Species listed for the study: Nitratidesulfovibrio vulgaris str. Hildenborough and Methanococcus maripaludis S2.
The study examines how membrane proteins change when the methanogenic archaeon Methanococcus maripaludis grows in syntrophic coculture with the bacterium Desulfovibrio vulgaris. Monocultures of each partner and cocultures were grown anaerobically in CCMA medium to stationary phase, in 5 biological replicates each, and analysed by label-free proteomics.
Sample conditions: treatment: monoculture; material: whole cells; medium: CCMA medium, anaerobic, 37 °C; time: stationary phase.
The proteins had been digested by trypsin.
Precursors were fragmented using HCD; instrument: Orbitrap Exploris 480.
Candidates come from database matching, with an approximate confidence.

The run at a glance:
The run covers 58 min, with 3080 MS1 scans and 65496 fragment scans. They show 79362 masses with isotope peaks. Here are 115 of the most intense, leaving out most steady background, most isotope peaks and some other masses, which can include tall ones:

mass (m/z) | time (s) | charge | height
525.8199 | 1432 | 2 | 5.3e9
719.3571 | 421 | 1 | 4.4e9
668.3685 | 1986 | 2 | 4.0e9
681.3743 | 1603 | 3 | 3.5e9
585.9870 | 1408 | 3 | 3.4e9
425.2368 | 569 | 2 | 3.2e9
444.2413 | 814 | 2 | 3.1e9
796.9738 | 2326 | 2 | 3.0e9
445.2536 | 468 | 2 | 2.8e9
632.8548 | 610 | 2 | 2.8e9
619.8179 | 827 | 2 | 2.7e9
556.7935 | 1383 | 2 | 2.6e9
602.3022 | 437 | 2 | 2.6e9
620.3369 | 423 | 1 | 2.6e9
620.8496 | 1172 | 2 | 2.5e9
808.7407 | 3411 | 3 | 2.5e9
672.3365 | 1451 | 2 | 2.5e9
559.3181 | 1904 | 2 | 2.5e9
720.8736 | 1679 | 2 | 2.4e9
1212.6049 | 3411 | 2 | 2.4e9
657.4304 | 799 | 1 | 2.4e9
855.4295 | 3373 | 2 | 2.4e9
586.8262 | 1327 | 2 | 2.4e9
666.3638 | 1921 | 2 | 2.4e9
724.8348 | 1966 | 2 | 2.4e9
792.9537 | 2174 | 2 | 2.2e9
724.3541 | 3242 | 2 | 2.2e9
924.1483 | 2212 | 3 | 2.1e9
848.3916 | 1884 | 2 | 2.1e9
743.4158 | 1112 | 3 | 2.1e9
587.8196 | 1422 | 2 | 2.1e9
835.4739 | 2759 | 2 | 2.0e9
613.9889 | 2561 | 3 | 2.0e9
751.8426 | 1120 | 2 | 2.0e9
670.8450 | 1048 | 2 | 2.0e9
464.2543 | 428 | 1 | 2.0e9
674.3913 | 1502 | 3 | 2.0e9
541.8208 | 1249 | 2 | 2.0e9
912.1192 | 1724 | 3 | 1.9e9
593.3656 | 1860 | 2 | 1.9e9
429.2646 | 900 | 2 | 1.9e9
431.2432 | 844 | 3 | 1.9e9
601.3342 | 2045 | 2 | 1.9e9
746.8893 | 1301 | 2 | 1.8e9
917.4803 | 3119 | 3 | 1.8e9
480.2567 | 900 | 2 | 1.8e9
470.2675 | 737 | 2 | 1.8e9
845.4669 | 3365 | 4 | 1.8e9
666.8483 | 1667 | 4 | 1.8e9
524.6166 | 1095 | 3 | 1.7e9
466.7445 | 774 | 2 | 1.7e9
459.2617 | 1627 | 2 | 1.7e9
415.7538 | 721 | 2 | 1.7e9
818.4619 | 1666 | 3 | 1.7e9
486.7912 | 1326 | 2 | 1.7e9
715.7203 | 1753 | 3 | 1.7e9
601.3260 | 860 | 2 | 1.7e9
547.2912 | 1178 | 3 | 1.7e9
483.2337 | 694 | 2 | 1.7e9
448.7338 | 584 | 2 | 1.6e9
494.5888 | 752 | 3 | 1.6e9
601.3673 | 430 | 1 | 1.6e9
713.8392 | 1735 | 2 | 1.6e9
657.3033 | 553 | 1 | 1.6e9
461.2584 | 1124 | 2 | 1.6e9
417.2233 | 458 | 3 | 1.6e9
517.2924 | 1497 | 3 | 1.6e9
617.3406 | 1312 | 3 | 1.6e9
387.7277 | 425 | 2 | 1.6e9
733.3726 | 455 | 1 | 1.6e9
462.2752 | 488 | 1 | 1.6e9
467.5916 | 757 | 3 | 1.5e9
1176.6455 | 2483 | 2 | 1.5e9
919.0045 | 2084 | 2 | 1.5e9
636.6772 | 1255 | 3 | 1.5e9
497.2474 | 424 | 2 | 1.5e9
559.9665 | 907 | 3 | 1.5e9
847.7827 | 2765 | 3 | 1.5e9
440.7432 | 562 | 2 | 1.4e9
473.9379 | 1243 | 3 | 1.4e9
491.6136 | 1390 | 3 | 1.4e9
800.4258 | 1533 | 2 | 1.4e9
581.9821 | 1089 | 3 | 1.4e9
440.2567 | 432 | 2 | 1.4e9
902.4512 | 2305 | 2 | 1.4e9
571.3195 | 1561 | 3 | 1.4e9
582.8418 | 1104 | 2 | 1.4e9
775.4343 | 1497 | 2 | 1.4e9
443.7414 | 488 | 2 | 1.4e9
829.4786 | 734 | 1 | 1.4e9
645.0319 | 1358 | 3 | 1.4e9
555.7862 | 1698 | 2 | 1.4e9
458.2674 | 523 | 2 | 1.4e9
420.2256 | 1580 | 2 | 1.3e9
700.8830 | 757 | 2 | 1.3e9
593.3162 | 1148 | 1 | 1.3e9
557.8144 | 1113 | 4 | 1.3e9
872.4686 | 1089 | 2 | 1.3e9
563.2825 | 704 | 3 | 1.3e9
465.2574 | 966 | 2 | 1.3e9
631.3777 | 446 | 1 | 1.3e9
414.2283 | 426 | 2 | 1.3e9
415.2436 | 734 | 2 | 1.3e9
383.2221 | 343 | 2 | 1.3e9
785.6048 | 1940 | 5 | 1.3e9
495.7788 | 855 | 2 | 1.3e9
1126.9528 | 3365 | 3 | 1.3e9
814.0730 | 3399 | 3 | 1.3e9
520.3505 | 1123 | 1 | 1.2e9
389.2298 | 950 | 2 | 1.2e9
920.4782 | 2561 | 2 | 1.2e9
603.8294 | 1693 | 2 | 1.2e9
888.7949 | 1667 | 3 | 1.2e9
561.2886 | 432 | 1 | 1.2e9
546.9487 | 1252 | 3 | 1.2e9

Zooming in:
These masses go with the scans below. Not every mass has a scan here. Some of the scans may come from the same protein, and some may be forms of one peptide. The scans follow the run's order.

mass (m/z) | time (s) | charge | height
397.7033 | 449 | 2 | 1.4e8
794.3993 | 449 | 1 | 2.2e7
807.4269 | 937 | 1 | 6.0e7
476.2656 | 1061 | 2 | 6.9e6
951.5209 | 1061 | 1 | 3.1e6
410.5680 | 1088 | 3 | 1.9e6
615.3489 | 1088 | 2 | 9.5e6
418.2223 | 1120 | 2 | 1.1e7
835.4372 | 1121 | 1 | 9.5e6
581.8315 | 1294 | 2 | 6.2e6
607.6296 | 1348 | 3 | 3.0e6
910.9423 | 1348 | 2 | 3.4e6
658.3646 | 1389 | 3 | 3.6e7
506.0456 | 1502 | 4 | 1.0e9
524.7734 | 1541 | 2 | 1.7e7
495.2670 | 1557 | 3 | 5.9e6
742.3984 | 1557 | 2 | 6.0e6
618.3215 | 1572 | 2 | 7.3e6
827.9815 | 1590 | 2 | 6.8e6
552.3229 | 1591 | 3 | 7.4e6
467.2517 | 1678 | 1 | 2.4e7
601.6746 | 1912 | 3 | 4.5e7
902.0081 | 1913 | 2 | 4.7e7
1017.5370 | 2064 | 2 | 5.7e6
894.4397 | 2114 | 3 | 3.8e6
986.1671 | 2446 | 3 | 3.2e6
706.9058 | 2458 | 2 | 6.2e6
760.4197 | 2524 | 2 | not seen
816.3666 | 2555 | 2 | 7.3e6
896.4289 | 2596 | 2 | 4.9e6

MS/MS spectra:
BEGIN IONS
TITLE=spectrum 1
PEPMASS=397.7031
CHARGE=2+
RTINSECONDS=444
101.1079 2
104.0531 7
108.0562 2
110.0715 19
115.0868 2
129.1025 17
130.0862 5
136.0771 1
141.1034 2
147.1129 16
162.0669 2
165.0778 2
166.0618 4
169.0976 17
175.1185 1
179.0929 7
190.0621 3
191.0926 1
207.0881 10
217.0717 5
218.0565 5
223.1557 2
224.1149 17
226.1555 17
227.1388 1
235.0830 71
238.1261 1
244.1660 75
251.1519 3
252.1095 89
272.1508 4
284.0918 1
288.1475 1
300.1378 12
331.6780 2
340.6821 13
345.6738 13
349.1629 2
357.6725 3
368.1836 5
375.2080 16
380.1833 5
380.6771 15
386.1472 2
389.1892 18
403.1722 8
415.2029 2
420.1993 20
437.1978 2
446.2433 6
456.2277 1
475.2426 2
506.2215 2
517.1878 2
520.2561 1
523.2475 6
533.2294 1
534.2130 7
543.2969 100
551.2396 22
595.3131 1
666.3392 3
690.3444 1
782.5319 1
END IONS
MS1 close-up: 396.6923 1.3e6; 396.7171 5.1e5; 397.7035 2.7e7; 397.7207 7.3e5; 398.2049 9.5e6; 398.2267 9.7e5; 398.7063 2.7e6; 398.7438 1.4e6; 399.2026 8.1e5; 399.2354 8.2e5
Explained peaks: y5 at 543.2969, b2 at 252.1095, y2 at 244.1660, b2-NH3 at 235.0830, b5 at 551.2396, b4 at 420.1993, Imm-H at 110.0715, p-NH3++ at 389.1892, y2-H2O at 226.1555, y1-H2O at 129.1025, internal PA at 169.0976, a2 at 224.1149, y1 at 147.1129, y3 at 375.2080, y6++ at 340.6821, internal PAM at 300.1378, b4-NH3 at 403.1722, b5-NH3 at 534.2130, Imm-M at 104.0531, a5 at 523.2475, y4 at 446.2433, y1-NH3 at 130.0862, y5++ at 272.1508, internal HPAM at 437.1978, b3 at 349.1629, Imm-K at 101.1079, internal PA-CO at 141.1034, y2-NH3 at 227.1388, b5-H2O at 533.2294
Possible peptides:
1. NHPAMPK - firm, 99%
Source protein: Carbonic anhydrase (MMP1299, Q6LXQ0)

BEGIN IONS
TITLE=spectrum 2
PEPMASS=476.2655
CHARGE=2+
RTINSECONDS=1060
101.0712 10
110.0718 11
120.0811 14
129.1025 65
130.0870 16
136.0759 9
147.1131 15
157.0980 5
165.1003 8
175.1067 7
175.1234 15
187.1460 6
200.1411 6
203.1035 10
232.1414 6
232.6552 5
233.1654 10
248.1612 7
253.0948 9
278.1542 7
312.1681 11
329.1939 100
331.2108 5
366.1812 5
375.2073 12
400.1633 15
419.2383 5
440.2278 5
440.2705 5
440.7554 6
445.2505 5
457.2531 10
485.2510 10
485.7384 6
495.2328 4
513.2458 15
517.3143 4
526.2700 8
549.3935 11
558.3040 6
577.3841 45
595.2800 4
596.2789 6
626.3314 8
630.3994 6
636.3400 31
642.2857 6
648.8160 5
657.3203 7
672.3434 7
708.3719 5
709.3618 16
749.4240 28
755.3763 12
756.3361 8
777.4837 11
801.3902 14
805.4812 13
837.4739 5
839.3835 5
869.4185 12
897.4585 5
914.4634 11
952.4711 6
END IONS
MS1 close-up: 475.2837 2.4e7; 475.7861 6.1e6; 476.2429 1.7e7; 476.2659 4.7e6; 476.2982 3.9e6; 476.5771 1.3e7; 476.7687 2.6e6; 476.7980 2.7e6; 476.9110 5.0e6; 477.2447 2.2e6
Explained peaks: y1-H2O at 129.1025, y6 at 636.3400, y7 at 749.4240, y1-NH3 at 130.0870, y1 at 147.1131, b2 at 203.1035, a2 at 175.1067, y2 at 278.1542
Possible peptides:
1. TTISTGIMK - good, 90%
Source protein: Cobyrinate a,c-diamide synthase (cbiA, A0A8T4H4F7)
Looks chimeric with: IFDHLENTQPGR/3 at m/z 476.24, with y2 at 232.1414, y3 at 329.1939, y4 at 457.2531, b4 at 513.2458, y5 at 558.3040, b5 at 626.3314, y6 at 672.3434, b6 at 755.3763, y7 at 801.3902, b7 at 869.4185

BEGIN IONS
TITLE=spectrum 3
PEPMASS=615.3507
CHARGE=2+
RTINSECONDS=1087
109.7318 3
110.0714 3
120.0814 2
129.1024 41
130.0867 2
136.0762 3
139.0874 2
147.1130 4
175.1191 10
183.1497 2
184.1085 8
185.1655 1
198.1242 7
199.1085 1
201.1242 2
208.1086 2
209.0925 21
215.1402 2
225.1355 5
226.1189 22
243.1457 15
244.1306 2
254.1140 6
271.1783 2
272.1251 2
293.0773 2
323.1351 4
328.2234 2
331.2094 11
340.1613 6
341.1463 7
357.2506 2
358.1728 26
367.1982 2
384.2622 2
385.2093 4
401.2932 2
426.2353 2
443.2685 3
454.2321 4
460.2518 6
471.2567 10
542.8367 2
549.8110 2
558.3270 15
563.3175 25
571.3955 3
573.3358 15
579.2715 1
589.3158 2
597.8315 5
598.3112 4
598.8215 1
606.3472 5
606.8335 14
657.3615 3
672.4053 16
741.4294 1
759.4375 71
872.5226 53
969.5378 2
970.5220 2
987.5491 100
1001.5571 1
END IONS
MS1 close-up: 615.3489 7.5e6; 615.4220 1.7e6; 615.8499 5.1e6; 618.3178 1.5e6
Explained peaks: y9 at 987.5491, y7 at 759.4375, y8 at 872.5226, b3 at 358.1728, b2-NH3 at 226.1189, y6 at 672.4053, y5 at 573.3358, b2 at 243.1457, y10++ at 558.3270, p-NH3++ at 606.8335, y3 at 331.2094, b4 at 471.2567, y1 at 175.1191, b3-NH3 at 341.1463, b3-H2O at 340.1613, y4 at 460.2518, b2-H2O at 225.1355, p-H2O++ at 606.3472, b4-NH3 at 454.2321, b6 at 657.3615, y9-H2O at 969.5378, internal IS at 201.1242, internal KD at 244.1306, y10-NH3++ at 549.8110, y9-NH3 at 970.5220, y7-H2O at 741.4294
Possible peptides:
1. NKDISVIEGVR - firm, 99%
Source protein: Cobyrinate a,c-diamide synthase (cbiA, A0A8T4H4F7)

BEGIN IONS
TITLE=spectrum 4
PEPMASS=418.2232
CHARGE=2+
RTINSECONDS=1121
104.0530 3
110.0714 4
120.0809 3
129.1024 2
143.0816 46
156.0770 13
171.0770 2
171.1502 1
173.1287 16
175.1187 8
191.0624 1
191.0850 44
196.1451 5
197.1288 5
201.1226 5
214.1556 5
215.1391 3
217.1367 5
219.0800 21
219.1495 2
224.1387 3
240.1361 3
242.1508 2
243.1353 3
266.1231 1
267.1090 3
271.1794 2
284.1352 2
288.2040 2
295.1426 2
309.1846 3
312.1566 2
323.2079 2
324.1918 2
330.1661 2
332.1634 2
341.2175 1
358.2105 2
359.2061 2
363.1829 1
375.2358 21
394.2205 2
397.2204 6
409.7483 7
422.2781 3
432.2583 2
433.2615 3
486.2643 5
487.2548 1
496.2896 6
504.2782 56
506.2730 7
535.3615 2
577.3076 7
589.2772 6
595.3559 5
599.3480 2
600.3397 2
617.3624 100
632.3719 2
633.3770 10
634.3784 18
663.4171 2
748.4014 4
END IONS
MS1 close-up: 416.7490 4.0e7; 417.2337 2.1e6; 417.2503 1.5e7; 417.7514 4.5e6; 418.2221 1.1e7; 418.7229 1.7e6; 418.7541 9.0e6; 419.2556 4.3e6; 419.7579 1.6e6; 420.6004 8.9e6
Explained peaks: y5 at 617.3624, y4 at 504.2782, a2 at 191.0850, b2 at 219.0800, y3 at 375.2358, internal SI-CO at 173.1287, y1 at 175.1187, y4-H2O at 486.2643, internal SI at 201.1226, y6 at 748.4014, internal IE at 243.1353, internal IE-CO at 215.1391, Imm-M at 104.0530, y5++ at 309.1846, internal IES at 330.1661, y2 at 288.2040, y5-NH3 at 600.3397, y2-NH3 at 271.1794, internal IES-H2O at 312.1566, y5-H2O at 599.3480, y3-NH3 at 358.2105, b3 at 332.1634, y4-NH3 at 487.2548
Possible peptides:
1. SMIESIR - firm, 99%
Source protein: Cobyrinate a,c-diamide synthase (cbiA, A0A8T4H4F7)

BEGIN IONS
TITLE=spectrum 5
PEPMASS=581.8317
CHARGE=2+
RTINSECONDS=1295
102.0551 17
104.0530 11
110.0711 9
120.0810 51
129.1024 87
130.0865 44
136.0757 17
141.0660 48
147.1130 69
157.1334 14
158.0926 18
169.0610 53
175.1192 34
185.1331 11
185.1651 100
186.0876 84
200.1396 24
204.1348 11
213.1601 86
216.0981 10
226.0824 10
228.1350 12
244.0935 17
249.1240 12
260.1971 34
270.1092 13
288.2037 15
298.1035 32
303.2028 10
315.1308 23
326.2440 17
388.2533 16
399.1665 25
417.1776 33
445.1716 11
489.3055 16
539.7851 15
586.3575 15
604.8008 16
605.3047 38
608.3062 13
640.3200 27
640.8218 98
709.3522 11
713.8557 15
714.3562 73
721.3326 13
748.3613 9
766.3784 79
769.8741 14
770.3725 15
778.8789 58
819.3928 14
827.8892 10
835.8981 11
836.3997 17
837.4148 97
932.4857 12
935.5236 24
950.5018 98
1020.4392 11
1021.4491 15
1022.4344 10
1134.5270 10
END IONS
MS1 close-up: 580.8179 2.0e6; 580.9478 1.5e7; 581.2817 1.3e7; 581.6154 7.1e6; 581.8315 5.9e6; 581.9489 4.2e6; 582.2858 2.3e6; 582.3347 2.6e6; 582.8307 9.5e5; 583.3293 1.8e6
Explained peaks: a2 at 185.1651, y10 at 950.5018, y9 at 837.4148, y1-H2O at 129.1024, b2 at 213.1601, y8 at 766.3784, y1 at 147.1130, y1-NH3 at 130.0865, b3 at 326.2440, y6 at 608.3062, y10-H2O at 932.4857, y7 at 709.3522, y2 at 204.1348, Imm-M at 104.0530, y3 at 303.2028, y8-H2O at 748.3613
Possible peptides:
1. IVIAGTSSMVGK - firm, 99%
Source protein: Cobyrinate a,c-diamide synthase (cbiA, A0A8T4H4F7)

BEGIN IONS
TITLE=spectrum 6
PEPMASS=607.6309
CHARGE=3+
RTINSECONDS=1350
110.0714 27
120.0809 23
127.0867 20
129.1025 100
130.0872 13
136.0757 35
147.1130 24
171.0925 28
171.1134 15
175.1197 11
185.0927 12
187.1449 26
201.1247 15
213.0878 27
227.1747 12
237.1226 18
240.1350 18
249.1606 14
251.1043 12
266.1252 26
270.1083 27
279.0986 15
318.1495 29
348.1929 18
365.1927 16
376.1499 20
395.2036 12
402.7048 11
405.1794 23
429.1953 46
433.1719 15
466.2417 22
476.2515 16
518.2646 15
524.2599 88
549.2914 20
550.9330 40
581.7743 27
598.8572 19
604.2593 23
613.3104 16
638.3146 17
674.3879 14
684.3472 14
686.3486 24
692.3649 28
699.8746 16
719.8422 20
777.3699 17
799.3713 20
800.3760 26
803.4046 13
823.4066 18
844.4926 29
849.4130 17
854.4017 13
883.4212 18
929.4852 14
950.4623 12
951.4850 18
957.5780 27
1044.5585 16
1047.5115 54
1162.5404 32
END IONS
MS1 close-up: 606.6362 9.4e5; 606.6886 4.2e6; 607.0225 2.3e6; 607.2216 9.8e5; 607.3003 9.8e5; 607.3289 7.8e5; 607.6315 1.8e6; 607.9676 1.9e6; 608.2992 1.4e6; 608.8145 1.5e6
Explained peaks: y1-H2O at 129.1025, y9++ at 524.2599, y9 at 1047.5115, Imm-Y at 136.0757, y10 at 1162.5404, Imm-H at 110.0714, y10++ at 581.7743, internal GPD at 270.1083, y1 at 147.1130, y6 at 686.3486, internal PDYID at 604.2593, y12++ at 719.8422, internal PDY at 376.1499, y5 at 549.2914, y7 at 849.4130, y13++ at 777.3699, y11++ at 638.3146, b2 at 171.1134, internal GPDY at 433.1719, y1-NH3 at 130.0872, y15++ at 854.4017, y8 at 950.4623
Possible peptides:
1. IGPDYIDPTYHTEATK - firm, 99%
Source protein: Cobyrinate a,c-diamide synthase (cbiA, A0A8T4H4F7)

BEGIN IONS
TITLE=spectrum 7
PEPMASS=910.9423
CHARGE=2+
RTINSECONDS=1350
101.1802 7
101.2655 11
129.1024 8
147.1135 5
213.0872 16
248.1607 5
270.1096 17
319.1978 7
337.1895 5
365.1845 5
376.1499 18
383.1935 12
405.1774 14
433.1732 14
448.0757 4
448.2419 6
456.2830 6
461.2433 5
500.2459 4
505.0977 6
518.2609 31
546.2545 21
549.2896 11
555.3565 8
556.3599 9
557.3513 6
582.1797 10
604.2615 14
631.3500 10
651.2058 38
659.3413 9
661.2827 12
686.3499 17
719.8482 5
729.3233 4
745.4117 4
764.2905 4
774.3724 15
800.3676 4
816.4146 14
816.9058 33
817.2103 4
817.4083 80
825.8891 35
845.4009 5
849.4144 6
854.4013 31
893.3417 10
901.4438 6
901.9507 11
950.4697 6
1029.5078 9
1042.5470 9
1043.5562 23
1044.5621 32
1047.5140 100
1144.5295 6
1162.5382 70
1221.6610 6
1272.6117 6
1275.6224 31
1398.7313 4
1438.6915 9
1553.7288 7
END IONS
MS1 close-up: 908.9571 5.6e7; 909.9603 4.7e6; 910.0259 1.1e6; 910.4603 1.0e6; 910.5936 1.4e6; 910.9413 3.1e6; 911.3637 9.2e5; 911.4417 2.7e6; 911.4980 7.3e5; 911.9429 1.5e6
The same neutral mass as scan 6, at another charge and at about the same time. Shared peaks include that scan's y5, y6, y7, y8, y9, y10, y12++ and y15++.
Explained peaks: y9 at 1047.5140, y10 at 1162.5382, y14++ at 825.8891, y15++ at 854.4013, y11 at 1275.6224, a5 at 518.2609, b5 at 546.2545, internal PDY at 376.1499, internal GPD at 270.1096, y6 at 686.3499, internal PD at 213.0872, b7 at 774.3724, internal PDYID at 604.2615, internal GPDY at 433.1732, b4 at 383.1935, y5 at 549.2896, a6 at 631.3500, y12 at 1438.6915, y9-H2O at 1029.5078, b6 at 659.3413, y1-H2O at 129.1024, y3 at 319.1978, y13 at 1553.7288, y7 at 849.4144, y4 at 448.2419, y8 at 950.4697, y10-H2O at 1144.5295, y12++ at 719.8482, y1 at 147.1135, y2 at 248.1607, b4-H2O at 365.1845, y15-H2O++ at 845.4009, internal PTYHTE at 729.3233
Possible peptides:
1. IGPDYIDPTYHTEATK - firm, 99%
Source protein: Cobyrinate a,c-diamide synthase (cbiA, A0A8T4H4F7)

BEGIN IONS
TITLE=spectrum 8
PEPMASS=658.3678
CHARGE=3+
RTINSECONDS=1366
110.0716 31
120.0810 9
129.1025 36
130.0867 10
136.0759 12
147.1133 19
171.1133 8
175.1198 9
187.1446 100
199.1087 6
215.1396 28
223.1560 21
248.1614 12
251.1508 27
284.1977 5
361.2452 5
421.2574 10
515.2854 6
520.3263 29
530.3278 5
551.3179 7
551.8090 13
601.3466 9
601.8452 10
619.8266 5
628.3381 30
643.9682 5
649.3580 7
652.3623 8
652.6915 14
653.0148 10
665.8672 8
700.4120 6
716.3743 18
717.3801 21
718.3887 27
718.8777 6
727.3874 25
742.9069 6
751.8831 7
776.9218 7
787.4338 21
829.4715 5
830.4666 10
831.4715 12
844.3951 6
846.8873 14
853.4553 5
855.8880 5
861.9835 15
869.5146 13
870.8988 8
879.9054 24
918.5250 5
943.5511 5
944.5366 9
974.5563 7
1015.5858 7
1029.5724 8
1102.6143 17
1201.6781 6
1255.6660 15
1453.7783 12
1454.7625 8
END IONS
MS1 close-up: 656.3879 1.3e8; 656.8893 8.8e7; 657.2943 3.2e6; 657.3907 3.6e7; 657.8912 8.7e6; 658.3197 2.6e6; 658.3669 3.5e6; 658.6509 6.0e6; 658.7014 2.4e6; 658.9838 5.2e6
Explained peaks: Imm-H at 110.0716, y10++ at 628.3381, b5 at 520.3263, b2 at 251.1508, y12-H2O++ at 718.3887, y12++ at 727.3874, a2 at 223.1560, y6 at 787.4338, y10 at 1255.6660, y15++ at 861.9835, p-NH3+++ at 652.6915, y12 at 1453.7783, b4 at 421.2574, y1 at 175.1198, internal LG at 171.1133, y8 at 1029.5724, p-H2O+++ at 652.3623, y13++ at 776.9218, b12-NH3++ at 649.3580, y8++ at 515.2854, b7-H2O at 700.4120, y12-NH3++ at 718.8777, internal PT at 199.1087, y4 at 530.3278, y10-NH3++ at 619.8266, y16++ at 918.5250, internal LGL at 284.1977, y15-NH3++ at 853.4553
Possible peptides:
1. HLGLVPTPENKQELLER - firm, 99%
Source protein: Cobyrinate a,c-diamide synthase (cbiA, A0A8T4H4F7)

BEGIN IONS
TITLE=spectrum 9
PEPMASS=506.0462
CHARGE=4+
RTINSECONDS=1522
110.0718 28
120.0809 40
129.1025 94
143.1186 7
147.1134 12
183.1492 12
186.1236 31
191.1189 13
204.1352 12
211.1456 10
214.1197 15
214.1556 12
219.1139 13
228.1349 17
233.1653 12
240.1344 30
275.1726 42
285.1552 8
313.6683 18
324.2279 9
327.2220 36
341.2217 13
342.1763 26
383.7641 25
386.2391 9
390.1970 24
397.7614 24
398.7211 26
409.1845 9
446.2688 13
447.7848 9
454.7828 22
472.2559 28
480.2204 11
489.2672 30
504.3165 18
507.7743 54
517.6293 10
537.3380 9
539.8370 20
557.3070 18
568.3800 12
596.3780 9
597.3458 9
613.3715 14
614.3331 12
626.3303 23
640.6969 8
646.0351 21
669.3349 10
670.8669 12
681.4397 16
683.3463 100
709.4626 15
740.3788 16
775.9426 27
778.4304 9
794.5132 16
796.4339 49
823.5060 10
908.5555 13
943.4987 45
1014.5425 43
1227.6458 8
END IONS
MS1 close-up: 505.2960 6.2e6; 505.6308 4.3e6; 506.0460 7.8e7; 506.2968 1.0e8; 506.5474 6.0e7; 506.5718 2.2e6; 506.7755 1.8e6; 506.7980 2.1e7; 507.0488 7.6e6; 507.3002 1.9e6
Explained peaks: no ion series assigned
Possible peptides: no reliable match

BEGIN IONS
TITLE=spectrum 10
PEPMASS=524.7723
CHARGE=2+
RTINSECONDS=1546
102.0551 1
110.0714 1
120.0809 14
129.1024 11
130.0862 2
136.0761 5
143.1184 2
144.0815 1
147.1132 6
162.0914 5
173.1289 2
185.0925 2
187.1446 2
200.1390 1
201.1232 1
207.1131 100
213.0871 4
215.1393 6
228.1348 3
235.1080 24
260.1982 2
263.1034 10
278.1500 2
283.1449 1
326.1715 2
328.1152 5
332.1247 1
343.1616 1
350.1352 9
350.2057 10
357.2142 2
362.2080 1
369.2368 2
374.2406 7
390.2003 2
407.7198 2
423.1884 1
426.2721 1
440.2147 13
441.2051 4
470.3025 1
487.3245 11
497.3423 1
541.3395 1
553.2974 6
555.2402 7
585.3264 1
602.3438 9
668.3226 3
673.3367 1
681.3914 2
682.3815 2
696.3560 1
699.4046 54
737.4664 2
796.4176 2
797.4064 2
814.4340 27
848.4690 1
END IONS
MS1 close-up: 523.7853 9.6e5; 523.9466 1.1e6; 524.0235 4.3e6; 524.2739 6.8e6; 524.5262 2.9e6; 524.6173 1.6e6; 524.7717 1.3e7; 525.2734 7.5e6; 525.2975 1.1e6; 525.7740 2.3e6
Explained peaks: a2 at 207.1131, y6 at 699.4046, y7 at 814.4340, b2 at 235.1080, Imm-F at 120.0809, internal PDLN at 440.2147, y1-H2O at 129.1024, y4 at 487.3245, internal FD at 263.1034, y6++ at 350.2057, b3 at 350.1352, y3 at 374.2406, internal PDLNI at 553.2974, y1 at 147.1132, internal DPD at 328.1152, internal DP at 213.0871, internal LN at 228.1348, internal PDL at 326.1715, internal DP-CO at 185.0925, y6-NH3 at 682.3815, y7++ at 407.7198, y2 at 260.1982, y1-NH3 at 130.0862, y7-NH3 at 797.4064, y3-NH3 at 357.2142, y6-H2O at 681.3914, y7-H2O at 796.4176, internal LN-CO at 200.1390, internal DLN at 343.1616, y4-NH3 at 470.3025, y5-NH3 at 585.3264, b3-H2O at 332.1247
Possible peptides:
1. SFDPDLNIK - firm, 99%
Source protein: Cobyrinate a,c-diamide synthase (cbiA, A0A8T4H4F7)

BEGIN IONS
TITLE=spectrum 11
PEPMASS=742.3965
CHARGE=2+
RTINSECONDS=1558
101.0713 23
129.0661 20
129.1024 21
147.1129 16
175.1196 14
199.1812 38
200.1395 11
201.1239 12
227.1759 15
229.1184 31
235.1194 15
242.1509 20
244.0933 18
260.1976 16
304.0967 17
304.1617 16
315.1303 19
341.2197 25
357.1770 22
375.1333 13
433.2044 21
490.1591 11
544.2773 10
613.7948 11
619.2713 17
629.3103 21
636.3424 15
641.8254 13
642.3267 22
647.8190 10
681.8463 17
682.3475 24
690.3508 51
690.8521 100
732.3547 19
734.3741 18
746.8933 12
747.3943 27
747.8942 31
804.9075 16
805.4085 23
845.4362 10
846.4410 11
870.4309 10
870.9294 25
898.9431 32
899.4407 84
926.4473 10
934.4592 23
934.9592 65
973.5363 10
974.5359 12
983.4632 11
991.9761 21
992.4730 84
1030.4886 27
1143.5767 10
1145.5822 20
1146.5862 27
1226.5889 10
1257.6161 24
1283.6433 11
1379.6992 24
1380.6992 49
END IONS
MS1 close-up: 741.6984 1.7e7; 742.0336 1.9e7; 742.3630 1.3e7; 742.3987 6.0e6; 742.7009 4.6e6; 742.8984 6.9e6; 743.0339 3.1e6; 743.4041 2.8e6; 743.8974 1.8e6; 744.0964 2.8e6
Explained peaks: a2 at 199.1812, y8 at 1030.4886, b3 at 341.2197, y10 at 1257.6161, y10++ at 629.3103, y1-H2O at 129.1024, y1 at 147.1129, b2 at 227.1759, y9 at 1143.5767, y4 at 544.2773
Possible peptides:
1. LININEKDFSYK - good, 90%
Source protein: Cobyrinate a,c-diamide synthase (cbiA, A0A8T4H4F7)
Looks chimeric with: GALDAGMDIPHGDKIIADEER/3 at m/z 741.70, with b2 at 129.0661, y1 at 175.1196, b3 at 242.1509, y2 at 304.1617, b4 at 357.1770, y3 at 433.2044, y5 at 619.2713, y6 at 732.3547, y7 at 845.4362, y8 at 973.5363, y10 at 1145.5822, y12 at 1379.6992

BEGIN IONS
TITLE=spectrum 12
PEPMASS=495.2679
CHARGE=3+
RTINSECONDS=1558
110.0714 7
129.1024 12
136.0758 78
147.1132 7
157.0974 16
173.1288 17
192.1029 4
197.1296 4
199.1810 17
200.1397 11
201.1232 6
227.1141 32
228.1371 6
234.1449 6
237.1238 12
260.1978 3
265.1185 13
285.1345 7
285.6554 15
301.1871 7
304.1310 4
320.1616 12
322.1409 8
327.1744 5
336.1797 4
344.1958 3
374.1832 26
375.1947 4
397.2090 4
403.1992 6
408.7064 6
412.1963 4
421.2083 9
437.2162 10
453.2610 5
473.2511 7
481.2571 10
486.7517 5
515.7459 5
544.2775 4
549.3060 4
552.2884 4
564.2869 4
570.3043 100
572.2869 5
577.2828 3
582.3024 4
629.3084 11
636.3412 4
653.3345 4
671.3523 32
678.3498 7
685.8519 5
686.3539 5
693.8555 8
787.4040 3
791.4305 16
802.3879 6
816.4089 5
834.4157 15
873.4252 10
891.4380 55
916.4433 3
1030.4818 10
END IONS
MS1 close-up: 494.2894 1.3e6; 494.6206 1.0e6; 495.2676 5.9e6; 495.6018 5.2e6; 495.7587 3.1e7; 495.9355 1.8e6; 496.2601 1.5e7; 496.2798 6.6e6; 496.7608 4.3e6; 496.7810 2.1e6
The same neutral mass as scan 11, at another charge and at about the same time. Shared peaks include that scan's y1, y4, y8 and y10++.
Explained peaks: Imm-Y at 136.0758, a2 at 199.1810, y1-H2O at 129.1024, y10++ at 629.3084, y8 at 1030.4818, y1 at 147.1132, y11++ isotope at 686.3539, y9++ at 572.2869, y11++ at 685.8519, y8++ at 515.7459, y4 at 544.2775, y3 at 397.2090, y7 at 916.4433, y6 at 787.4040
Possible peptides:
1. LININEKDFSYK - firm, 99%
Source protein: Cobyrinate a,c-diamide synthase (cbiA, A0A8T4H4F7)

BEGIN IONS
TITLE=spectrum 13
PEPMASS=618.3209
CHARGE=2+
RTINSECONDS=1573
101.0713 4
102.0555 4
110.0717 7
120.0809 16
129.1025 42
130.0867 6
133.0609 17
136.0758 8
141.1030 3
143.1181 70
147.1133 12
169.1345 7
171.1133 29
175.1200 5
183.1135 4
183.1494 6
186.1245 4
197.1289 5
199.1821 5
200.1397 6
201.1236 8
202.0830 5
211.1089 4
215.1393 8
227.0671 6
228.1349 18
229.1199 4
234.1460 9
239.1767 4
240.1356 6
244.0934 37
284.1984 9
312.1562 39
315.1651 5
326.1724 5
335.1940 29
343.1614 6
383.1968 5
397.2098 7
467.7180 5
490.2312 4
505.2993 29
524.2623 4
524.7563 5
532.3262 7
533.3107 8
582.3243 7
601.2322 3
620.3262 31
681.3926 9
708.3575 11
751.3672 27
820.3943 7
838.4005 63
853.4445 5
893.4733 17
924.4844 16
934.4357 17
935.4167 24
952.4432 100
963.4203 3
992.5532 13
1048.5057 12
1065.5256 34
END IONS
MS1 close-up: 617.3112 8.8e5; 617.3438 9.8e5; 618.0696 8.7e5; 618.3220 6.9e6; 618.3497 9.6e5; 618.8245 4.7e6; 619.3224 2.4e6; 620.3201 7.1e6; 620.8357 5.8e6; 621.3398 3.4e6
Explained peaks: y9 at 952.4432, a2 at 143.1181, y8 at 838.4005, y1-H2O at 129.1025, y10 at 1065.5256, y6 at 620.3262, b2 at 171.1133, y5 at 505.2993, y3 at 335.1940, y7 at 751.3672, y9-NH3 at 935.4167, internal IN at 228.1349, y9-H2O at 934.4357, y1 at 147.1133, y10-NH3 at 1048.5057, y2 at 234.1460, b3 at 284.1984, internal IT at 215.1393, y8-H2O at 820.3943, internal IN-CO at 200.1397, y1-NH3 at 130.0867, internal INS at 315.1651, internal IT-H2O at 197.1289, y9-H2O++ at 467.7180, internal NS at 202.0830, y10-NH3++ at 524.7563, y10-H2O++ at 524.2623
Possible peptides:
1. GIINSMDGITSK - firm, 99%
Source protein: Cobyrinate a,c-diamide synthase (cbiA, A0A8T4H4F7)

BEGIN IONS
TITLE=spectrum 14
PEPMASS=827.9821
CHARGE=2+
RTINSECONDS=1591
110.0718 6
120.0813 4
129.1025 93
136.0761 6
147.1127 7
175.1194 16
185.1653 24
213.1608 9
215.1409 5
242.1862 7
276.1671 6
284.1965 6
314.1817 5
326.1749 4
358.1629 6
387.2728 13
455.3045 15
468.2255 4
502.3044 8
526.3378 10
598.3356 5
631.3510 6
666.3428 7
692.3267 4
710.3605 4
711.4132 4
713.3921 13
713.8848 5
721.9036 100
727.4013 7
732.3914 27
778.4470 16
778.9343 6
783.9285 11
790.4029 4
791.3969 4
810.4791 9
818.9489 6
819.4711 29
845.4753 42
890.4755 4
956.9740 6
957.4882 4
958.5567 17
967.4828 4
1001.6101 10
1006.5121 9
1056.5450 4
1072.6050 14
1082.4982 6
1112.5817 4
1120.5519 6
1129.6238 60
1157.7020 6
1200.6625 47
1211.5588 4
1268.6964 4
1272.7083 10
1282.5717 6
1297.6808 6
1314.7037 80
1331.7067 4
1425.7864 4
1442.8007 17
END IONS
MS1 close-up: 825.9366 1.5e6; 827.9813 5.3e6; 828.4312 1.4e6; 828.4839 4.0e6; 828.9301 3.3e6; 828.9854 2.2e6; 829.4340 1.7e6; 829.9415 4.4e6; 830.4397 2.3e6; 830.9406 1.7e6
Explained peaks: y13++ at 721.9036, y12 at 1314.7037, y10 at 1129.6238, y11 at 1200.6625, y7 at 845.4753, p-NH3++ at 819.4711, y6 at 732.3914, a2 at 185.1653, y8 at 958.5567, y13 at 1442.8007, y1 at 175.1194, y14++ at 778.4470, b4 at 455.3045, y9 at 1072.6050, y13-NH3++ at 713.3921, y3 at 387.2728, b5 at 526.3378, b2 at 213.1608, b8 at 810.4791, y4 at 502.3044, internal IK at 242.1862, y12-NH3 at 1297.6808, internal KNA at 314.1817, internal IT at 215.1409, y13-NH3 at 1425.7864, b12 at 1268.6964
Possible peptides:
1. VIKNAGNIITEDVIR - firm, 99%
Source protein: Carbonic anhydrase (MMP1299, Q6LXQ0)

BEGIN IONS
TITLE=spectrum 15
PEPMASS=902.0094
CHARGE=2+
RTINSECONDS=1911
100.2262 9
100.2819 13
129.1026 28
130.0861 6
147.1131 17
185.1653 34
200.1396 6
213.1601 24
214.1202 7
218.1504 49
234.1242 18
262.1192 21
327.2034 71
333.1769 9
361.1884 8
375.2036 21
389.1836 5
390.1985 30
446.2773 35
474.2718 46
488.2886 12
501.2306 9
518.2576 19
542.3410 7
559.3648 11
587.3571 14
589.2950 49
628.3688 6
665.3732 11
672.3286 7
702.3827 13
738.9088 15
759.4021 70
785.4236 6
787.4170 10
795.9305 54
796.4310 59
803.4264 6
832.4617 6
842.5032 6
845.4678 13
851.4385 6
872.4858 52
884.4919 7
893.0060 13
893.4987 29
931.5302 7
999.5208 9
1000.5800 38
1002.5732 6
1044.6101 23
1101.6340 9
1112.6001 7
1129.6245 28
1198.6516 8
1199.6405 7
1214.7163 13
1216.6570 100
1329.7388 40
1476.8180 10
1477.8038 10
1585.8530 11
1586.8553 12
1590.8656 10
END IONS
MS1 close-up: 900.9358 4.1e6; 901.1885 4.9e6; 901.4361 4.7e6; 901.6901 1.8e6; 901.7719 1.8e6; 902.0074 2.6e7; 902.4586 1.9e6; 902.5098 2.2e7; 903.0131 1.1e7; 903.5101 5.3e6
Explained peaks: y12 at 1216.6570, b3 at 327.2034, y8 at 759.4021, y15++ isotope at 796.4310, y15++ at 795.9305, y9 at 872.4858, y6 at 589.2950, y2 at 218.1504, b4 at 474.2718, y13 at 1329.7388, y10 at 1000.5800, a4 at 446.2773, a2 at 185.1653, y4 at 390.1985, p-NH3++ at 893.4987, y1-H2O at 129.1026, y11 at 1129.6245, b2 at 213.1601, b9 at 1044.6101, internal NFL at 375.2036, internal NF at 262.1192, y5 at 518.2576, internal NF-CO at 234.1242, y1 at 147.1131, y14++ at 738.9088, b5 at 587.3571, p-H2O++ at 893.0060, b11 at 1214.7163, y7 at 702.3827, y16++ at 845.4678, b15 isotope at 1586.8553, b15 at 1585.8530, y13++ at 665.3732, a5 at 559.3648, y15 at 1590.8656, y15-NH3++ at 787.4170, y14 at 1476.8180, y5-NH3 at 501.2306, b10 at 1101.6340, y3 at 333.1769, internal VNF at 361.1884, y12-H2O at 1198.6516, b8 at 931.5302, internal VN at 214.1202, y11-NH3 at 1112.6001, y12-NH3 at 1199.6405, y1-NH3 at 130.0861, y2-H2O at 200.1396, b7 at 803.4264, b7-H2O at 785.4236
Possible peptides:
1. LVNFLSEKLGIAQGDAK - firm, 99%
Source protein: Carbonic anhydrase (MMP1299, Q6LXQ0)

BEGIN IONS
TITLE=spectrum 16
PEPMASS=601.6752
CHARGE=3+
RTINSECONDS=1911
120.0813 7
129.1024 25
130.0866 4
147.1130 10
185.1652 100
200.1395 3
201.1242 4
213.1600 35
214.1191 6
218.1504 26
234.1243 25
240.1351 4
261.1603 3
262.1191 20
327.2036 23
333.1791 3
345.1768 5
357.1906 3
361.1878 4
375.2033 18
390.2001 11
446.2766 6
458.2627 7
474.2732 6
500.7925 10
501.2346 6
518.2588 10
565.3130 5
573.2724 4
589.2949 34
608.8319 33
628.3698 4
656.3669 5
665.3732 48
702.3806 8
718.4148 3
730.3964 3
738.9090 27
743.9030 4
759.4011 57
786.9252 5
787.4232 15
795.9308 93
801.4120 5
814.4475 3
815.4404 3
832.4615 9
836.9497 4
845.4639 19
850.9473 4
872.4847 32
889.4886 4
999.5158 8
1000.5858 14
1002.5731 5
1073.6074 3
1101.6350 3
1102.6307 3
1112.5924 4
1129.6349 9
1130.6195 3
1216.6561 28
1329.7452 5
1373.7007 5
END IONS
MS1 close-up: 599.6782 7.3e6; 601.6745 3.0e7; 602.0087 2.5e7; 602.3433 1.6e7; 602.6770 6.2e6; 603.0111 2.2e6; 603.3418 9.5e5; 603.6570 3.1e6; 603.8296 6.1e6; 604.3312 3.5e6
Same neutral mass as scan 15, in a different charge state and at about the same time. Recurring here: scan 15's y9, y10, y12, y13, y13++, y14++, y15++ and y16++.
Explained peaks: a2 at 185.1652, y15++ at 795.9308, y8 at 759.4011, y13++ at 665.3732, b2 at 213.1600, y6 at 589.2949, y12++ at 608.8319, y9 at 872.4847, y12 at 1216.6561, y14++ at 738.9090, y2 at 218.1504, internal NF-CO at 234.1243, y1-H2O at 129.1024, b3 at 327.2036, internal NF at 262.1191, y16++ at 845.4639, internal NFL at 375.2033, y15-NH3++ at 787.4232, y10 at 1000.5858, y4 at 390.2001, y5 at 518.2588, y10++ at 500.7925, y1 at 147.1130, y7 at 702.3806, internal LSEK at 458.2627, Imm-F at 120.0813, a4 at 446.2766, y5-NH3 at 501.2346, b4 at 474.2732, internal VN at 214.1191, y13 at 1329.7452, internal SEK at 345.1768, y11++ at 565.3130, y15-H2O++ at 786.9252, y16-NH3++ at 836.9497, y2-NH3 at 201.1242, y11-NH3 at 1112.5924, internal VNF at 361.1878, y1-NH3 at 130.0866, internal FL at 261.1603, y3 at 333.1791, y14-NH3++ at 730.3964, y2-H2O at 200.1395, b10 isotope at 1102.6307, b10 at 1101.6350
Possible peptides:
1. LVNFLSEKLGIAQGDAK - firm, 99%
Source protein: Carbonic anhydrase (MMP1299, Q6LXQ0)

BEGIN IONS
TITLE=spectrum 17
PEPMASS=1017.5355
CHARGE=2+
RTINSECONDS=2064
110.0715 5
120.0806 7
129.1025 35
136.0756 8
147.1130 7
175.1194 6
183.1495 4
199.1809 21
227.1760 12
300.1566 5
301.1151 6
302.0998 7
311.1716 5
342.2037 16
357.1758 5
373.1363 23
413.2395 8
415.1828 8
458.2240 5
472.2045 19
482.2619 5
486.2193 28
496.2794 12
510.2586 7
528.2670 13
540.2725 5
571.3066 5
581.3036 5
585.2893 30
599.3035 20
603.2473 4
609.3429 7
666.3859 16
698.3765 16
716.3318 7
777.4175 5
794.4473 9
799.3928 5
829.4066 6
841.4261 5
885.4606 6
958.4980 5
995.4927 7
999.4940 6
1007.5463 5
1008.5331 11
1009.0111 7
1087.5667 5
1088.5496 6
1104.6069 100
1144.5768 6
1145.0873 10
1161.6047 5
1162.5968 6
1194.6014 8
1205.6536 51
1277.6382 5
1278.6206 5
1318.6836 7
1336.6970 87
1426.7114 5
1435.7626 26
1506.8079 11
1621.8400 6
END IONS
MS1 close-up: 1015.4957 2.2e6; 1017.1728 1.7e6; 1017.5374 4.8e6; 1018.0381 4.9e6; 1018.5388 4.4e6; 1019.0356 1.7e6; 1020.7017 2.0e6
Explained peaks: y10 at 1104.6069, y12 at 1336.6970, y11 at 1205.6536, y1-H2O at 129.1025, y13 at 1435.7626, internal DADA at 373.1363, a2 at 199.1809, b6 at 599.3035, b3 at 342.2037, b7 at 698.3765, y6 at 666.3859, b5 at 528.2670, y4 at 496.2794, b2 at 227.1760, p-H2O++ at 1008.5331, y14 at 1506.8079, y7 at 794.4473, b4 at 413.2395, Imm-Y at 136.0756, internal IDAD at 415.1828, p-NH3++ at 1009.0111, y12-H2O at 1318.6836, b5-H2O at 510.2586, internal DAD at 302.0998, y1 at 147.1130, y15 at 1621.8400, b8 at 829.4066, internal PNV at 311.1716, y10-NH3 at 1087.5667, internal ADAV at 357.1758, y7-NH3 at 777.4175, b6-H2O at 581.3036, internal IDA at 300.1566, y9 at 1007.5463, a6 at 571.3066
Possible peptides:
1. LIDADAVMTPNVQGLSYVK - firm, 99%
Source protein: Cobyrinate a,c-diamide synthase (cbiA, A0A8T4H4F7)

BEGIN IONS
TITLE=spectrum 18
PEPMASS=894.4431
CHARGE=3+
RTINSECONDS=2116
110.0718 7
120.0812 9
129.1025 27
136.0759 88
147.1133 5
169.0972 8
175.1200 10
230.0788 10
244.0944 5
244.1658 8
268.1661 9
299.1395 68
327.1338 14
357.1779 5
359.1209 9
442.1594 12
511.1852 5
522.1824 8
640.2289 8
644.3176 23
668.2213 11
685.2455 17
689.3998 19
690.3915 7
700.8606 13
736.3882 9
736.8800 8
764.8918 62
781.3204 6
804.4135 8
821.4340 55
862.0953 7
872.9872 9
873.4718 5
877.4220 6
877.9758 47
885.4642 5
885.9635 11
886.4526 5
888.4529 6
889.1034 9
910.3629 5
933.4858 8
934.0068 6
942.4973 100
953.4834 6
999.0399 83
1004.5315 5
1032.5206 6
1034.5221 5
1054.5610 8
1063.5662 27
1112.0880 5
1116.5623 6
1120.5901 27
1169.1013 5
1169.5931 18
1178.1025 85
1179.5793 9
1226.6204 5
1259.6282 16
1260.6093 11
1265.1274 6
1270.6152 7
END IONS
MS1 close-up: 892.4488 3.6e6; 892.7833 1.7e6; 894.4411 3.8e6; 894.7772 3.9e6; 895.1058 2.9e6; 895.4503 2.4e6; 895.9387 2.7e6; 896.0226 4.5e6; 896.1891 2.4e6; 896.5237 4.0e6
Explained peaks: y17++ at 942.4973, Imm-Y at 136.0759, y21++ at 1178.1025, y18++ at 999.0399, a2 at 299.1395, y14++ at 764.8918, y15++ at 821.4340, y16++ at 877.9758, y20++ at 1120.5901, y19++ at 1063.5662, y11++ at 644.3176, y6 at 689.3998, y21-NH3++ at 1169.5931, b5 at 685.2455, y22++ at 1259.6282, b2 at 327.1338, y12++ at 700.8606, b3 at 442.1594, b5-NH3 at 668.2213, y1 at 175.1200, internal DN at 230.0788, internal DNE at 359.1209, y13++ at 736.3882, internal YDNE at 522.1824, y17-H2O++ at 933.4858, y7 at 804.4135, y19-H2O++ at 1054.5610, y11-NH3 at 1270.6152, p-H2O+++ at 888.4529, internal NE at 244.0944, b7-NH3 at 910.3629, y20-NH3++ at 1112.0880, y21-H2O++ at 1169.1013, internal NEI at 357.1779
Possible peptides:
1. YYDNEIEIIGAIPRDDDLSVSQR - firm, 99%
Source protein: a variant or close relative of Cobyrinate a,c-diamide synthase (cbiA, A0A8T4H4F7)

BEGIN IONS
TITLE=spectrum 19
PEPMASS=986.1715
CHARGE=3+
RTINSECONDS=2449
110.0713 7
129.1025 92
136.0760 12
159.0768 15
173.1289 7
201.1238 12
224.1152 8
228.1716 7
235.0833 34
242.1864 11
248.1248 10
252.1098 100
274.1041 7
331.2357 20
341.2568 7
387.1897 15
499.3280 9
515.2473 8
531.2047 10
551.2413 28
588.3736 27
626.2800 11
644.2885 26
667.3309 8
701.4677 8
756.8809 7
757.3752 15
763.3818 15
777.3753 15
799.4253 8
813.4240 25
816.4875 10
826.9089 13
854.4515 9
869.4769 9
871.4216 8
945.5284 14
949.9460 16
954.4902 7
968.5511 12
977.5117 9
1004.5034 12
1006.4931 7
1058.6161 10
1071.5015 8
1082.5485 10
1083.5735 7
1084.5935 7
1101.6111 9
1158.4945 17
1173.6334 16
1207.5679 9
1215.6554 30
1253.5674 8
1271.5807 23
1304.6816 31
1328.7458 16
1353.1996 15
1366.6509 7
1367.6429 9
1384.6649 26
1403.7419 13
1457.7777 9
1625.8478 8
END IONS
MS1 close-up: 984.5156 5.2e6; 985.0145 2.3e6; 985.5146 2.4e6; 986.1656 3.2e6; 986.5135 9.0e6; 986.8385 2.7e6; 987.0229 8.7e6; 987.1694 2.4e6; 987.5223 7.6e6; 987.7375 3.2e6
Compared with scan 1, the neutral mass is about 2162.10 Da heavier. Shared peaks include that scan's b2 and b5. Moved by the same mass, divided by the ion's charge: scan 1's y5++ to 1353.1996 (y25++ here).
Explained peaks: b2 at 252.1098, b2-NH3 at 235.0833, y12 at 1304.6816, b5 at 551.2413, y3 at 331.2357, b17++ at 949.9460, y11 at 1173.6334, b14++ at 777.3753, y25++ at 1353.1996, internal TG at 159.0768, y9 at 945.5284, y13 at 1403.7419, b15++ at 826.9089, Imm-Y at 136.0760, b9 at 1004.5034, internal KI at 242.1864, y20-NH3++ at 1082.5485, y8 at 816.4875, y10 at 1058.6161, b22++ at 1207.5679, b12++ at 667.3309, a2 at 224.1152, Imm-H at 110.0713, internal VK at 228.1716, internal LVK at 341.2568, internal TGD at 274.1041, b18++ at 1006.4931
Possible peptides:
1. NHPAMPKDITIDGYVMDIETGDLVKIA - good, 90%
Source protein: Carbonic anhydrase (MMP1299, Q6LXQ0)
Looks chimeric with: ISADQELNDGDIIKIVSAA/2 at m/z 986.52, with b2 at 201.1238, y3 at 248.1248, b4 at 387.1897, b5 at 515.2473, y6 at 588.3736, b6 at 644.2885, b7 at 757.3752, b8 at 871.4216, b11 at 1158.4945, y12 at 1215.6554, b12 at 1271.5807, y13 at 1328.7458, b13 at 1384.6649, b15 at 1625.8478

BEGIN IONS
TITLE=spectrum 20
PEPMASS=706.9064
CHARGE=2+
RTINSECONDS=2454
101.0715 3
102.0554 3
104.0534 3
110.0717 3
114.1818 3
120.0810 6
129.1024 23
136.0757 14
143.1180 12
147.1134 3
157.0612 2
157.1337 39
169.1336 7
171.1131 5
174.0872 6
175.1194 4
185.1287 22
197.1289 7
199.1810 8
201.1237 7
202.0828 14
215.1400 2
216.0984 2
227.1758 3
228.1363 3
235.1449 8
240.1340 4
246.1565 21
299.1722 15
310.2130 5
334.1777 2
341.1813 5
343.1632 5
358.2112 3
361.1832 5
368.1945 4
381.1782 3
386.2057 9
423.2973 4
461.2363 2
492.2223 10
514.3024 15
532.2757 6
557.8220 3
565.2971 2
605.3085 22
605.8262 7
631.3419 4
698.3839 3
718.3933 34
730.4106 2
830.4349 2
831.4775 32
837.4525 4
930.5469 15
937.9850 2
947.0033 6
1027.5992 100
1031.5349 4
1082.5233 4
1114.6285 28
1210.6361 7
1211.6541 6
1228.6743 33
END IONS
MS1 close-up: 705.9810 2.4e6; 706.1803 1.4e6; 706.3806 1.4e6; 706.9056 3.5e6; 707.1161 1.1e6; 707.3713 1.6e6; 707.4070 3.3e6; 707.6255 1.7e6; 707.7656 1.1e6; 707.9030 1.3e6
Explained peaks: y9 at 1027.5992, a2 at 157.1337, y6 at 718.3933, y11 at 1228.6743, y7 at 831.4775, y10 at 1114.6285, y5 at 605.3085, b2 at 185.1287, y2 at 246.1565, y9++ at 514.3024, b3 at 299.1722, y8 at 930.5469, internal NS at 202.0828, y4 at 492.2223, b4 at 386.2057, internal IL-CO at 199.1810, internal PV at 197.1289, internal PV-CO at 169.1336, internal NS-CO at 174.0872, y11-NH3 at 1211.6541, y3 at 361.1832, internal PVI at 310.2130, y1 at 175.1194, internal PVIL at 423.2973, b4-H2O at 368.1945, internal IL at 227.1758, internal IN at 228.1363, p-NH3++ at 698.3839, Imm-M at 104.0534, y10++ at 557.8220, a4 at 358.2112, b6-NH3 at 565.2971
Possible peptides:
1. AINSPVILLMDAR - firm, 99%
Source protein: Cobyrinate a,c-diamide synthase (cbiA, A0A8T4H4F7)
Looks chimeric with: AVYVKFEISQELEEKTAEVVANAEK/4 at m/z 706.87, with y1 at 147.1134, b2 at 171.1131, b3 at 334.1777, y4 at 461.2363, y5 at 532.2757, y6 at 631.3419, y7 at 730.4106, b7 at 837.4525, y10 at 1031.5349

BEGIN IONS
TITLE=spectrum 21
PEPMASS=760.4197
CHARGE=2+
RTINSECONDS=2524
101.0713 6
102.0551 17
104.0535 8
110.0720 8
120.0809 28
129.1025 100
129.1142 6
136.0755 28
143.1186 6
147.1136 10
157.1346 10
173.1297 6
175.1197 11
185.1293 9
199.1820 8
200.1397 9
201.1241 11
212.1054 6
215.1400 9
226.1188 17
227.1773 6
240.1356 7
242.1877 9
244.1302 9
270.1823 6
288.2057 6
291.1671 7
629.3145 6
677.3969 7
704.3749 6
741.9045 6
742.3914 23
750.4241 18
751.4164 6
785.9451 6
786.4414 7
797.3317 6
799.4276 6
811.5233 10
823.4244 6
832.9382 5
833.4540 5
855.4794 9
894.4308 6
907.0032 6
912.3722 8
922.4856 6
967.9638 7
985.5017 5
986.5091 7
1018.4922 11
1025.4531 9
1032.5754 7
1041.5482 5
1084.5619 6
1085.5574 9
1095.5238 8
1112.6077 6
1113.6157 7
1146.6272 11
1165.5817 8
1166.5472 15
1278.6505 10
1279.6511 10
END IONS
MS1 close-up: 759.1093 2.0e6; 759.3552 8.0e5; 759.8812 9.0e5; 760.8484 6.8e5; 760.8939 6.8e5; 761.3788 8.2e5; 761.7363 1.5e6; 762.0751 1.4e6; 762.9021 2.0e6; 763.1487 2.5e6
Explained peaks: Imm-E at 102.0551, y1 at 175.1197, y11 isotope at 1279.6511, y11 at 1278.6505, b2 at 242.1877, Imm-M at 104.0535, Imm-R at 129.1142, y2 at 288.2057, p-H2O++ at 751.4164
Possible peptides:
1. KLSNNKSMIESIR - tentative, 45%
2. something else - tentative, 55%
Source protein: Cobyrinate a,c-diamide synthase (cbiA, A0A8T4H4F7), if the peptide is right

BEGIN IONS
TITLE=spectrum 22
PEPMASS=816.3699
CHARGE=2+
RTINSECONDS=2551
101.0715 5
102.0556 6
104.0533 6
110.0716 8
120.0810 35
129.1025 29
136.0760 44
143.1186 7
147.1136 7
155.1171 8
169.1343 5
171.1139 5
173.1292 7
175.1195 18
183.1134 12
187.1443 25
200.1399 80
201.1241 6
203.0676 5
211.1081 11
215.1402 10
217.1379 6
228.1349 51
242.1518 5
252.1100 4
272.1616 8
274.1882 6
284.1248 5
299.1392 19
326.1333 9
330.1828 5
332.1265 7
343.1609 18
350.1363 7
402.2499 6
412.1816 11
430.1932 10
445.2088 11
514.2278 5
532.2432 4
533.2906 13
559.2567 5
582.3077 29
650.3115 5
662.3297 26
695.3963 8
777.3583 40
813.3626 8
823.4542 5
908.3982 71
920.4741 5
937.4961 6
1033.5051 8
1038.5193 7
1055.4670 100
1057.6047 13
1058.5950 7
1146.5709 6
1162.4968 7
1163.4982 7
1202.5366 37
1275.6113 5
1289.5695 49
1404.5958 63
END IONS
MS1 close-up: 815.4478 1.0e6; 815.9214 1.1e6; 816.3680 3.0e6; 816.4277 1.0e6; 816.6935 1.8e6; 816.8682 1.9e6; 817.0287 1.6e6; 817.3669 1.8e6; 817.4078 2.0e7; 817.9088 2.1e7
Explained peaks: y8 at 1055.4670, a2 at 200.1399, y7 at 908.3982, y11 at 1404.5958, b2 at 228.1349, y10 at 1289.5695, y6 at 777.3583, y9 at 1202.5366, Imm-F at 120.0810, y5 at 662.3297, b3 at 343.1609, y1 at 175.1195, y4 at 533.2906, b4-H2O at 412.1816, b2-NH3 at 211.1081, b4 at 430.1932, b3-NH3 at 326.1333, internal DSF-H2O at 332.1265, internal DSF at 350.1363, Imm-M at 104.0533, y3 at 402.2499, y2 at 274.1882, Imm-E at 102.0556, b5-H2O at 559.2567, Imm-Q at 101.0715, internal DS at 203.0676
Possible peptides:
1. NLDSFFMDEMQVR - firm, 99%
Source protein: Cobyrinate a,c-diamide synthase (cbiA, A0A8T4H4F7)

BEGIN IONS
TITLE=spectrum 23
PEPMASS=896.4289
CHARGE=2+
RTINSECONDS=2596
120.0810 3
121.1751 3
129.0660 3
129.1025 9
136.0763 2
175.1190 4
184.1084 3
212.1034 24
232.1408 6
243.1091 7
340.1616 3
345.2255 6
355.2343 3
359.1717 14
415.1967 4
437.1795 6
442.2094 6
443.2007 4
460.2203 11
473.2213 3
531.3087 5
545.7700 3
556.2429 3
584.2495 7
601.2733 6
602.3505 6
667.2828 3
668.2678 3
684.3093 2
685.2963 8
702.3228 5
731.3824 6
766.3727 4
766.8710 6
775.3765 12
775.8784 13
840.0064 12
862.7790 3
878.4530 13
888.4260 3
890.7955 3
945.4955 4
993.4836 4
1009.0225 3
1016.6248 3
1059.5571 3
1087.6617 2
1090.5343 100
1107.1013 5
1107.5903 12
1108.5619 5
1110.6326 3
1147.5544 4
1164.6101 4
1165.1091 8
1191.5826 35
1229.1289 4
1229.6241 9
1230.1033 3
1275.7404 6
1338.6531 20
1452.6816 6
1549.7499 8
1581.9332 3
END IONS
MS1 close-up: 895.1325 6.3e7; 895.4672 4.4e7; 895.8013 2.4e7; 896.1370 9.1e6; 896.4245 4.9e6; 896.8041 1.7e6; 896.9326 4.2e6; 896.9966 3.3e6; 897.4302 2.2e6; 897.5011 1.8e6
Explained peaks: y9 at 1090.5343, y10 at 1191.5826, internal NP at 212.1034, y11 at 1338.6531, internal PNF at 359.1717, y7 at 878.4530, y13++ isotope at 775.8784, y13++ at 775.3765, internal PNFT at 460.2203, b7-NH3 at 685.2963, y13 at 1549.7499, b6-NH3 at 584.2495, b3 at 243.1091, y13-NH3++ at 766.8710, b6 at 601.2733, y6 at 731.3824, y2 at 232.1408, b5-NH3 at 437.1795, y3 at 345.2255, y12 at 1452.6816, b7 at 702.3228, y4 at 531.3087, y8 at 993.4836, y13-H2O++ at 766.3727, y1 at 175.1190, internal NP-CO at 184.1084, b4 at 340.1616, y9++ at 545.7700, b2 at 129.0660, Imm-F at 120.0810, b7-H2O at 684.3093
Possible peptides:
1. GANPNFTPDFEAWLGR - firm, 99%
Source protein: Carbonic anhydrase (MMP1299, Q6LXQ0)

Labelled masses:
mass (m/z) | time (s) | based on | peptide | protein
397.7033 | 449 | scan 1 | NHPAMPK | Carbonic anhydrase (Q6LXQ0)
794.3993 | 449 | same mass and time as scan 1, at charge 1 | NHPAMPK | Carbonic anhydrase (Q6LXQ0)
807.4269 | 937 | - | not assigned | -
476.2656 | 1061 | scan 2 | TTISTGIMK | cbiA
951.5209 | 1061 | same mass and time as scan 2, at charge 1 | TTISTGIMK | cbiA
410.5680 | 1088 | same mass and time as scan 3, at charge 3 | NKDISVIEGVR | cbiA
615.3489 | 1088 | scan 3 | NKDISVIEGVR | cbiA
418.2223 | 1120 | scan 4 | SMIESIR | cbiA
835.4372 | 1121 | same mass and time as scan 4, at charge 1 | SMIESIR | cbiA
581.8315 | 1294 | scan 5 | IVIAGTSSMVGK | cbiA
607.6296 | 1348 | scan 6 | IGPDYIDPTYHTEATK | cbiA
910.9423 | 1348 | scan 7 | IGPDYIDPTYHTEATK | cbiA
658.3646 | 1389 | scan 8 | HLGLVPTPENKQELLER | cbiA
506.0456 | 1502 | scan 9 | not assigned | -
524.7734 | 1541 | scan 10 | SFDPDLNIK | cbiA
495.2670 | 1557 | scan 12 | LININEKDFSYK | cbiA
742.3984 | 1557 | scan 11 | LININEKDFSYK | cbiA
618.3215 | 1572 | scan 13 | GIINSMDGITSK | cbiA
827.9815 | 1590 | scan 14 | VIKNAGNIITEDVIR | Carbonic anhydrase (Q6LXQ0)
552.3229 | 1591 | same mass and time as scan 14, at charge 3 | VIKNAGNIITEDVIR | Carbonic anhydrase (Q6LXQ0)
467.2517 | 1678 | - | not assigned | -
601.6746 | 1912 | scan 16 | LVNFLSEKLGIAQGDAK | Carbonic anhydrase (Q6LXQ0)
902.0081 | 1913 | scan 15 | LVNFLSEKLGIAQGDAK | Carbonic anhydrase (Q6LXQ0)
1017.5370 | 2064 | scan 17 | LIDADAVMTPNVQGLSYVK | cbiA
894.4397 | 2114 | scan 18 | YYDNEIEIIGAIPRDDDLSVSQR | a variant or close relative of cbiA
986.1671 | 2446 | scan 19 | NHPAMPKDITIDGYVMDIETGDLVKIA | Carbonic anhydrase (Q6LXQ0)
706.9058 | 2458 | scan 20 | AINSPVILLMDAR | cbiA
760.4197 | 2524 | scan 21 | KLSNNKSMIESIR (only a guess) | cbiA, if the peptide is right
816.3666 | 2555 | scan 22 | NLDSFFMDEMQVR | cbiA
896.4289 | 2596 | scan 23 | GANPNFTPDFEAWLGR | Carbonic anhydrase (Q6LXQ0)

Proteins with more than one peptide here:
- Scans 1, 14, 15, 16, 19 and 23: 5 peptides of Carbonic anhydrase (MMP1299, Q6LXQ0). These scans cover residues 21-52, 92-107 and 124-150 of its 150 residues.
- Scans 2, 3, 4, 5, 6, 7, 8, 10, 11, 12, 13, 17, 18, 20 and 22: 13 peptides of Cobyrinate a,c-diamide synthase (cbiA, A0A8T4H4F7) or of its close relatives. Scan 21 may belong here too.